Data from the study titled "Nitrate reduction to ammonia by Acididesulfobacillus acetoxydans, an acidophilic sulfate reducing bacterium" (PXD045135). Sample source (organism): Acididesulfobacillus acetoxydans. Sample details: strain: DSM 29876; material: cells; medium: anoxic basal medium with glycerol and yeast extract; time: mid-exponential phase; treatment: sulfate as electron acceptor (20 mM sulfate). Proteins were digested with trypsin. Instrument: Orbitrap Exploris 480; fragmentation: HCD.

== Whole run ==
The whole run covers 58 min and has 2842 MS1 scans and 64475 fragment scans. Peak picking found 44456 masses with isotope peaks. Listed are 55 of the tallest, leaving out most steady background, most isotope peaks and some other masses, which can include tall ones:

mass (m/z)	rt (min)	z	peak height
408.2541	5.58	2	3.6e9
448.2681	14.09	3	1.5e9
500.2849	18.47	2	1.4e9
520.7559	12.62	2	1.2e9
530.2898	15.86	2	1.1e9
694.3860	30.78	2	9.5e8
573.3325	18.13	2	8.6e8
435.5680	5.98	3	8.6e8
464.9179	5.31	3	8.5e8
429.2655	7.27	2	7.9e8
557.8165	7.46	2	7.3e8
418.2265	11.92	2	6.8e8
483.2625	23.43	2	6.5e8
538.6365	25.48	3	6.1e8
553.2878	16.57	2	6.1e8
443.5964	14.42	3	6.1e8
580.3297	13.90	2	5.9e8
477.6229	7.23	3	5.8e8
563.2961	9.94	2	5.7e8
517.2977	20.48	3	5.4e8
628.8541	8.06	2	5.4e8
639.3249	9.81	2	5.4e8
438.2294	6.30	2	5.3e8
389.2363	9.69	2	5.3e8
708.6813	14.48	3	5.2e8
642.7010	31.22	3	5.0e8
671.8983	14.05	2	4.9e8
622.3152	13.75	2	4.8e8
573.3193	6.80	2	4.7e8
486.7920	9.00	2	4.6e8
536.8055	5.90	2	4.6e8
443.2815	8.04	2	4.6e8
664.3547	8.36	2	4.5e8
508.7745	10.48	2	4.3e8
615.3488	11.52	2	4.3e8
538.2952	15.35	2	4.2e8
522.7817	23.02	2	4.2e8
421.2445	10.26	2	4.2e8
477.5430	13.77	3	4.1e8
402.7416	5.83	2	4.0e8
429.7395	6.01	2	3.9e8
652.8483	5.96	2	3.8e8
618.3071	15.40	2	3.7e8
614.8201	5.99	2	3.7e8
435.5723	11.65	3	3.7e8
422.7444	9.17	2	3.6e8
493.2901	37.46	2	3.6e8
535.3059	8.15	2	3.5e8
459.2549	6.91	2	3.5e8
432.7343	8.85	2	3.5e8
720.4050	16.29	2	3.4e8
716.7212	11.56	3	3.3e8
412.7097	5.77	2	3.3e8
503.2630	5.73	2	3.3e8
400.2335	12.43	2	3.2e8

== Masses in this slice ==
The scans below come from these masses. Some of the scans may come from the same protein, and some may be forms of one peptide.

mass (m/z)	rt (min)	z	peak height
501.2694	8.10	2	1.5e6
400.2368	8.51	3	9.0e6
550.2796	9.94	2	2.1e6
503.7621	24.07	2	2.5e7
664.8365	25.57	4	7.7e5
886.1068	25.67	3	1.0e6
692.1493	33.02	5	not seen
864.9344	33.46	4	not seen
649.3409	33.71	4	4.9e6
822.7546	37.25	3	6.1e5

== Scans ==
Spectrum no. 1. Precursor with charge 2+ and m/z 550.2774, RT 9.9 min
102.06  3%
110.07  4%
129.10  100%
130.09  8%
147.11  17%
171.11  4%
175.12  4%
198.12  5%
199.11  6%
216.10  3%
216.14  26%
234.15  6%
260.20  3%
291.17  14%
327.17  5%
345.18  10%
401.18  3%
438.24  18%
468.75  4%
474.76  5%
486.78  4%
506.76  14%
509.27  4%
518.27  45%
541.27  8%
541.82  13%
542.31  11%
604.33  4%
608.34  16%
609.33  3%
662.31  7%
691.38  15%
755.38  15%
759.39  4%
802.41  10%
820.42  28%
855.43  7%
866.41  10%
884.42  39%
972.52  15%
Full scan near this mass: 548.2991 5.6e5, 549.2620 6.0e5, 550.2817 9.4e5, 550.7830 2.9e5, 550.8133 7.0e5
Top candidate: SKEM(ox)GIFGSK
Probability: 0.99
Source protein: Macro domain protein (DEACI_0411, A0A8S0Y1V8)
Ions assigned: 129.10: y_1-H2O+, 884.42: y_8+, 820.42: y_8-CH4SO+, 216.14: b_2+, 438.24: y_4+, 147.11: y_1+, 608.34: y_6+, 691.38: y_7-CH4SO+, 755.38: y_7+, 506.76: y_9++, 291.17: y_3+, 866.41: b_8+, 345.18: b_3+, 802.41: b_8-CH4SO+, 541.27: precursor-H2O++, 130.09: y_1-NH3+, 662.31: b_6+, 234.15: y_2+, 199.11: b_2-NH3+, 474.76: y_9-CH4SO++, 198.12: b_2-H2O+, 327.17: b_3-H2O+, 171.11: GI internal, 102.06: imm(E)

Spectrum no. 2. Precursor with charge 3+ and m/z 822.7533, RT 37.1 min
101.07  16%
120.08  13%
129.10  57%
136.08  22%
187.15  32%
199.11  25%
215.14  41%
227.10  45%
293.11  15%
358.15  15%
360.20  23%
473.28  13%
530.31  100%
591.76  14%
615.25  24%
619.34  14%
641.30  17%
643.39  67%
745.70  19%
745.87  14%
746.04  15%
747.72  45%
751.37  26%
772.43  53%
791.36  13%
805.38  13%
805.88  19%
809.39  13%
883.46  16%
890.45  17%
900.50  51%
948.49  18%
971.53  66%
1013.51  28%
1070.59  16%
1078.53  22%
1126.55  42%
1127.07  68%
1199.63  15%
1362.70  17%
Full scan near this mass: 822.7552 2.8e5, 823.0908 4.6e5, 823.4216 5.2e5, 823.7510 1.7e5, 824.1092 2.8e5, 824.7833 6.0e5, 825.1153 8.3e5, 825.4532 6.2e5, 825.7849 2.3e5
Top candidate: LTPEMEQFKYEVAQEIGIANR
Probability: 0.99
Source protein: Small acid-soluble spore protein, alpha/beta-type, conserved site (DEACI_0850, A0A8S0X0S5)
Ions assigned: 530.31: y_5+, 643.39: y_6+, 971.53: y_9+, 772.43: y_7+, 900.50: y_8+, 227.10: PE internal, 1126.55: y_19++, 215.14: b_2+, 187.15: a_2+, 1013.51: y_17++, 751.37: y_19+++, 199.11: TP internal, 615.25: PEMEQ internal, 360.20: y_3+, 136.08: imm(Y), 1362.70: y_12+, 101.07: imm(Q), 1070.59: y_10+, 883.46: y_15++, 293.11: YE internal, 1199.63: y_11+, 473.28: y_4+, 120.08: imm(F)

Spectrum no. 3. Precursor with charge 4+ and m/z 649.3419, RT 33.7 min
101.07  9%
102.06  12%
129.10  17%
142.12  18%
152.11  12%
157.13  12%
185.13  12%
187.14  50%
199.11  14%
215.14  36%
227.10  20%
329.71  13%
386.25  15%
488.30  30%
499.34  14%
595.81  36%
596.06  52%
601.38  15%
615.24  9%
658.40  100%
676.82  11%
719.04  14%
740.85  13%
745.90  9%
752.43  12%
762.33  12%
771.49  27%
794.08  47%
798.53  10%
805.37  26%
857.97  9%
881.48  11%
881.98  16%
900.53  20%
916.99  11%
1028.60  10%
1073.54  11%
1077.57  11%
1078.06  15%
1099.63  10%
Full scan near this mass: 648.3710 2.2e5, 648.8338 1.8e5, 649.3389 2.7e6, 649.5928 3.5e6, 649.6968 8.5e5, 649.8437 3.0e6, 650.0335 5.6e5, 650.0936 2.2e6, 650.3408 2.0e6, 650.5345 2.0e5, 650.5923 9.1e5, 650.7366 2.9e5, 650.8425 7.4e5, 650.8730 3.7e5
Compared with scan 2, this peptide measures about 128.10 Da heavier. Shared peaks include scan 2's b_2+. Shifted by that mass: scan 2's y_3+ to 488.30 (y_4+ here), y_4+ to 601.38 (y_5+ here), y_5+ to 658.40 (y_6+ here), y_6+ to 771.49 (y_7+ here), y_7+ to 900.53 (y_8+ here).
Top candidate: LTPEMEQFKYEVAQEIGIANRK
Probability: 0.99
Source protein: Small acid-soluble spore protein, alpha/beta-type, conserved site (DEACI_0850, A0A8S0X0S5)
Ions assigned: 658.40: y_6+, 596.06: y_20++++ isotope, 187.14: a_2+, 794.08: y_20+++, 595.81: y_20++++, 215.14: b_2+, 488.30: y_4+, 771.49: y_7+, 227.10: PE internal, 900.53: y_8+, 129.10: y_1-H2O+, 386.25: y_7++, 601.38: y_5+, 199.11: TP internal, 329.71: y_6++, 102.06: imm(E), 152.11: y_2++, 185.13: IA internal, 157.13: IA-CO internal, 1077.57: y_18++, 1099.63: y_10+, 1028.60: y_9+, 745.90: y_13++, 101.07: imm(Q)

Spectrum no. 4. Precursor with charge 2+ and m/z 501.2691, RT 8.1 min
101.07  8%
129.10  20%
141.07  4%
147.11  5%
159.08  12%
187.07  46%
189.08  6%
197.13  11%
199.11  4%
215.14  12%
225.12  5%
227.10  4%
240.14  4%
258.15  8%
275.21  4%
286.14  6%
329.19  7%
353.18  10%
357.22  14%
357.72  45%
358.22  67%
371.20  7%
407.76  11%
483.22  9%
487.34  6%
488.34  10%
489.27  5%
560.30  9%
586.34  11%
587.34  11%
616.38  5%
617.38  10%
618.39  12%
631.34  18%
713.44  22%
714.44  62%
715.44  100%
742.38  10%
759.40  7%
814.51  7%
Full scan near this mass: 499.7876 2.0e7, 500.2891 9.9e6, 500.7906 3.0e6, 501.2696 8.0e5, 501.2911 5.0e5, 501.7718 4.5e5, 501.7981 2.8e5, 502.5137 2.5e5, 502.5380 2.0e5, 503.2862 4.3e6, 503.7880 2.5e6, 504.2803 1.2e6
Top candidate: ELQAADVQK
Probability: 0.99
Source protein: Cytochrome d ubiquinol oxidase subunit 1 (DEACI_2855, A0A8S0WGT6)
Ions assigned: 129.10: y_1-H2O+, 631.34: y_6+, 215.14: a_2+, 353.18: b_3-H2O+, 742.38: y_7-NH3+, 560.30: y_5+, 101.07: imm(Q), 258.15: y_2-NH3+, 759.40: y_7+, 489.27: y_4+, 225.12: b_2-H2O+, 147.11: y_1+

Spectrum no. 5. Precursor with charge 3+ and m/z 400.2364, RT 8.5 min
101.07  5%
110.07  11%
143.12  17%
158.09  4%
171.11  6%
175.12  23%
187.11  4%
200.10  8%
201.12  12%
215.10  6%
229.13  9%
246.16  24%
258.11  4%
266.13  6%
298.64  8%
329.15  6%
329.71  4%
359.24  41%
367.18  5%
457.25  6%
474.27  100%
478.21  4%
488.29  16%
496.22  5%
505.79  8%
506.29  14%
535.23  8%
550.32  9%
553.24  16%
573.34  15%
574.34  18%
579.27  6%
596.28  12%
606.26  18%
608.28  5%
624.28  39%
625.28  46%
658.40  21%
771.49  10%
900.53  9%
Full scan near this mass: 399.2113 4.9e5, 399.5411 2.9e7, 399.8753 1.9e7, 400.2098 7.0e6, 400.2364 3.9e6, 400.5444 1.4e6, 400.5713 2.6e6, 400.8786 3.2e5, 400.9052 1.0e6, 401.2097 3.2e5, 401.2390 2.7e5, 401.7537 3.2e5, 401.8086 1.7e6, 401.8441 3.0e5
Relative to scan 3, this peptide measures about 1395.65 Da lighter. The peaks in common include that scan's y_4+, y_6+, y_6++, y_7+ and y_8+.
Top candidate: VAQEIGIANRK
Probability: 0.99
Source protein: Small acid-soluble spore protein, alpha/beta-type, conserved site (DEACI_0850, A0A8S0X0S5)
Ions assigned: 658.40: y_6+, 143.12: a_2+, 488.29: y_4+, 506.29: y_9-NH3++, 771.49: y_7+, 550.32: y_10++, 900.53: y_8+, 505.79: y_9-H2O++, 171.11: b_2+, 101.07: imm(Q), 329.71: y_6++

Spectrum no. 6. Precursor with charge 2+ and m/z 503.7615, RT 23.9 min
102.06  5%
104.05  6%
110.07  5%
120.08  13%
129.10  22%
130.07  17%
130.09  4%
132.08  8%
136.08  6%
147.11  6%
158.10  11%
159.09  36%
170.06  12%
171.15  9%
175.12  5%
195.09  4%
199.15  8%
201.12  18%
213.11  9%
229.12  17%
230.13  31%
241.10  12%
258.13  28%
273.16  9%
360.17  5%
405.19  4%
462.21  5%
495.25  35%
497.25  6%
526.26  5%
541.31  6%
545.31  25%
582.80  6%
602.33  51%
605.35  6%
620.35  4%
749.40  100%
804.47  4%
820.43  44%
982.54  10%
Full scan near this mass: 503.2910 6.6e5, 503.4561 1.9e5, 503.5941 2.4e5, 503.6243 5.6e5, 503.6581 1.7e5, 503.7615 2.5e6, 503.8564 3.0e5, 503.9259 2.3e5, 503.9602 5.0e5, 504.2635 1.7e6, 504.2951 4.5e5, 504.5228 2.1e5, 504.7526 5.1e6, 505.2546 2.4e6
Top candidate: WAFGPATTR
Probability: 0.99
Source protein: Multimeric flavodoxin WrbA (DEACI_2590, A0A8S0W8M1)
Ions assigned: 749.40: y_7+, 602.33: y_6+, 820.43: y_8+, 159.09: imm(W), 495.25: precursor-NH3++, 230.13: a_2+, 258.13: b_2+, 545.31: y_5+, 120.08: imm(F), 273.16: y_5++, 175.12: y_1+, 462.21: b_4+, 405.19: b_3+

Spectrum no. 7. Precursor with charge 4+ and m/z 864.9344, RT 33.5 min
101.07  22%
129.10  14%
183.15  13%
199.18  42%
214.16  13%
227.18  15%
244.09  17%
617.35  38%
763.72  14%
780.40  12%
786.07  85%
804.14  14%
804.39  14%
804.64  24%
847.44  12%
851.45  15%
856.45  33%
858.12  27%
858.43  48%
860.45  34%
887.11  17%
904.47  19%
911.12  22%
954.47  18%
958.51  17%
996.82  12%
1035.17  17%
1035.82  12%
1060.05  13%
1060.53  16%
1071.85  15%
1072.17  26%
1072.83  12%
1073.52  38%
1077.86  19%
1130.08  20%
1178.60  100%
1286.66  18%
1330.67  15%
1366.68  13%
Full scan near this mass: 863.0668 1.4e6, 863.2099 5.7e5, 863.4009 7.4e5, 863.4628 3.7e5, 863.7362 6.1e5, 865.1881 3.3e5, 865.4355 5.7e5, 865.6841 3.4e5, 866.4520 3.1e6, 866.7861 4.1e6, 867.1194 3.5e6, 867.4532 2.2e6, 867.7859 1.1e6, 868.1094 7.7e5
Top candidate: LIQDQEASPEVQGMFKHLEEDKGMVPPTFR
Probability: 0.60
Source protein: Alkylhydroperoxidase AhpD core domain protein (DEACI_1456, A0A8S0Y323), if the peptide is right
Ions assigned: 199.18: a_2+, 617.35: y_5+, 101.07: imm(Q), 904.47: y_8+, 887.11: y_23+++, 227.18: b_2+, 780.40: b_7-H2O+

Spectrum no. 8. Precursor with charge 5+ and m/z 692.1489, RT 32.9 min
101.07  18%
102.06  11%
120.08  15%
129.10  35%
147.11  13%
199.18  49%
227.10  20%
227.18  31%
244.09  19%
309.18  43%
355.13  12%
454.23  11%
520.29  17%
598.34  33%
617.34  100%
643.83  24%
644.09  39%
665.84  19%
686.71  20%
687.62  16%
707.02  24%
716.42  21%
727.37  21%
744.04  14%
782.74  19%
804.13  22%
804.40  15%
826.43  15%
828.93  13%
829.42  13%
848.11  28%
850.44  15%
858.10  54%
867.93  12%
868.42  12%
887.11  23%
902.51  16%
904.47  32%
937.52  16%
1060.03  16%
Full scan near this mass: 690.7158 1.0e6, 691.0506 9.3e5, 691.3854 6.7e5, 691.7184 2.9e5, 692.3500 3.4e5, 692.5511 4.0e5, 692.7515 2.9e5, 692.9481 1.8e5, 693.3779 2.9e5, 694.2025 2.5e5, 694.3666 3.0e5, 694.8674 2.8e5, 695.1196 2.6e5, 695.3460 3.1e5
Top candidate: LIQDQEASPEVQGMFKHLEEDKGMVPPTFR
Probability: 0.90
Source protein: Alkylhydroperoxidase AhpD core domain protein (DEACI_1456, A0A8S0Y323)
Ions assigned: 617.34: y_5+, 858.10: y_22+++, 199.18: a_2+, 309.18: y_5++, 904.47: y_8+, 227.18: b_2+, 707.02: y_18+++, 887.11: y_23+++, 716.42: y_6+, 727.37: b_6+, 227.10: PE internal, 244.09: QD internal, 782.74: y_20+++, 101.07: imm(Q), 520.29: y_4+, 1060.03: y_18++, 120.08: imm(F), 868.42: b_8-NH3+, 454.23: PEVQ internal, 102.06: imm(E)

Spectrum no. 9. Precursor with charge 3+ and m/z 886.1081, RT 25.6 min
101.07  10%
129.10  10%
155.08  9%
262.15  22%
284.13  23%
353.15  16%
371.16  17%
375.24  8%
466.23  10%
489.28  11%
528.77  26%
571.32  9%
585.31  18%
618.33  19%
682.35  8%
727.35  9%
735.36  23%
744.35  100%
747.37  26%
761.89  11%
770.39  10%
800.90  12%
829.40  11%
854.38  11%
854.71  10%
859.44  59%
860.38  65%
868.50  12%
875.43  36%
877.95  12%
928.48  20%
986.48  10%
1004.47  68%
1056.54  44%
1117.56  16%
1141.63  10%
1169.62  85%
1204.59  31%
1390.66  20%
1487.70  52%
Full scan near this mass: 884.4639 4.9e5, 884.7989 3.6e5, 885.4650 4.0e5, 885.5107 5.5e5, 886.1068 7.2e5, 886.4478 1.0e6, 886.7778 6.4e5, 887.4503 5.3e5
Top candidate: VKDAHMFVGALPGESIEQEENISR
Probability: 0.99
Source protein: Multimeric flavodoxin WrbA (DEACI_2590, A0A8S0W8M1)
Ions assigned: 744.35: y_13++, 1169.62: b_11+, 1004.47: y_8+, 1487.70: y_13+, 1056.54: b_10+, 875.43: y_7+, 1204.59: y_10+, 747.37: y_6+, 528.77: b_10++, 735.36: y_13-H2O++, 284.13: PGE internal, 262.15: y_2+, 1390.66: y_12+, 928.48: b_8+, 618.33: y_5+, 585.31: b_11++, 371.16: PGES internal, 1117.56: y_9+, 800.90: y_14++, 489.28: y_4+, 829.40: b_7+, 101.07: imm(Q), 770.39: b_15++, 1141.63: a_11+, 155.08: PG internal, 375.24: y_3+

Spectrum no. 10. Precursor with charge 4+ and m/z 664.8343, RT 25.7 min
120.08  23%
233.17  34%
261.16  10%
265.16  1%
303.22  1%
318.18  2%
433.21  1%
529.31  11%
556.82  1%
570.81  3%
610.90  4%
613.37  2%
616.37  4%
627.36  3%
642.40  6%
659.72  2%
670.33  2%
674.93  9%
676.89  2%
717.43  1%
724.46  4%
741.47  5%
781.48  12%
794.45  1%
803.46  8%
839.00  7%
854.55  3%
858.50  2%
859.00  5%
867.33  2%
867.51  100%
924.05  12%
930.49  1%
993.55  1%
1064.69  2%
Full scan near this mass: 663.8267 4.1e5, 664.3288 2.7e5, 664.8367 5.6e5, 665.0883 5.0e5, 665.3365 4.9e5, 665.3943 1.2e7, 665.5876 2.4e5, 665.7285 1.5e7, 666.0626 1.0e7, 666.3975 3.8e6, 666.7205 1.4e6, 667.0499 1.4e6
Top candidate: VKDAHMFVGALPGESIEQEENISR
Probability: 0.60
Source protein: Multimeric flavodoxin WrbA (DEACI_2590, A0A8S0W8M1), if the peptide is right
Ions assigned: 120.08: imm(F)
Apparently also in the isolation window: FLGDNVQRPLLVLPERK (3+), giving 261.16: b_2+, 303.22: y_2+, 318.18: b_3+, 433.21: b_4+, 529.31: y_4+, 642.40: y_5+, 741.47: y_6+, 854.55: y_7+, 1064.69: y_9+

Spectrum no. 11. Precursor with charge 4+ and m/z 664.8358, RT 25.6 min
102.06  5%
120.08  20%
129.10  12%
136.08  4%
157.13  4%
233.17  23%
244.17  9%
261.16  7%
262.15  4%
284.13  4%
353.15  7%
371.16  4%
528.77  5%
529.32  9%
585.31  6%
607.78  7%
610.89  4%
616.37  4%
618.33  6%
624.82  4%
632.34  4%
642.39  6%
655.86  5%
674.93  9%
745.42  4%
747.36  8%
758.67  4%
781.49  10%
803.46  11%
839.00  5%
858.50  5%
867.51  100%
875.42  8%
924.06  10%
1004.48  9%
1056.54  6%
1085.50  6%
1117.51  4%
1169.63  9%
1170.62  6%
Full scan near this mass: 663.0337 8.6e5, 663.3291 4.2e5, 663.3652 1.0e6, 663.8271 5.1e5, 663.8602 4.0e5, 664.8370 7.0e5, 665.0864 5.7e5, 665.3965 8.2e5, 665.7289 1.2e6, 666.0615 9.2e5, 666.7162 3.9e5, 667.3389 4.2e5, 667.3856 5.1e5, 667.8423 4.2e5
The same neutral mass as scan 9, at another charge and at about the same time. The peaks in common include that scan's b_10++, b_11+, b_11++, y_2+, y_5+, y_6+, y_7+ and y_8+.
Top candidate: VKDAHMFVGALPGESIEQEENISR
Probability: 0.90
Source protein: Multimeric flavodoxin WrbA (DEACI_2590, A0A8S0W8M1)
Ions assigned: 120.08: imm(F), 1169.63: b_11+, 1004.48: y_8+, 875.42: y_7+, 747.36: y_6+, 585.31: b_11++, 618.33: y_5+, 1056.54: b_10+, 102.06: imm(E), 528.77: b_10++, 624.82: b_12-H2O++, 284.13: PGE internal, 371.16: PGES internal, 262.15: y_2+

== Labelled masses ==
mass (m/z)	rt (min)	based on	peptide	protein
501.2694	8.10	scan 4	ELQAADVQK	Cytochrome d ubiquinol oxidase subunit 1 (A0A8S0WGT6)
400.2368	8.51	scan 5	VAQEIGIANRK	Small acid-soluble spore protein, alpha/beta-type, conserved site (A0A8S0X0S5)
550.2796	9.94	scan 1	SKEM(ox)GIFGSK	Macro domain protein (A0A8S0Y1V8)
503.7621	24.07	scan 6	WAFGPATTR	Multimeric flavodoxin WrbA (A0A8S0W8M1)
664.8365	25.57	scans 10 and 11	VKDAHMFVGALPGESIEQEENISR	Multimeric flavodoxin WrbA (A0A8S0W8M1)
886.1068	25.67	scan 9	VKDAHMFVGALPGESIEQEENISR	Multimeric flavodoxin WrbA (A0A8S0W8M1)
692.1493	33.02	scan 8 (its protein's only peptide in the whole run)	LIQDQEASPEVQGMFKHLEEDKGMVPPTFR	Alkylhydroperoxidase AhpD core domain protein (A0A8S0Y323) (rests on one peptide)
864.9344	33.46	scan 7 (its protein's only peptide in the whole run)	LIQDQEASPEVQGMFKHLEEDKGMVPPTFR (uncertain)	Alkylhydroperoxidase AhpD core domain protein (A0A8S0Y323), if the peptide is right (rests on one peptide)
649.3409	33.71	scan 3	LTPEMEQFKYEVAQEIGIANRK	Small acid-soluble spore protein, alpha/beta-type, conserved site (A0A8S0X0S5)
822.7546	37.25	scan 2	LTPEMEQFKYEVAQEIGIANR	Small acid-soluble spore protein, alpha/beta-type, conserved site (A0A8S0X0S5)

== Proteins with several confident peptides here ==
- Scans 2, 3 and 5: 3 peptides of Small acid-soluble spore protein, alpha/beta-type, conserved site (DEACI_0850, A0A8S0X0S5). These scans cover residues 11-32 of its 42 residues.
- Scans 6, 9 and 11: 2 peptides of Multimeric flavodoxin WrbA (DEACI_2590, A0A8S0W8M1). These scans cover residues 146-169 and 225-233 of its 291 residues. Scan 10 may belong here too.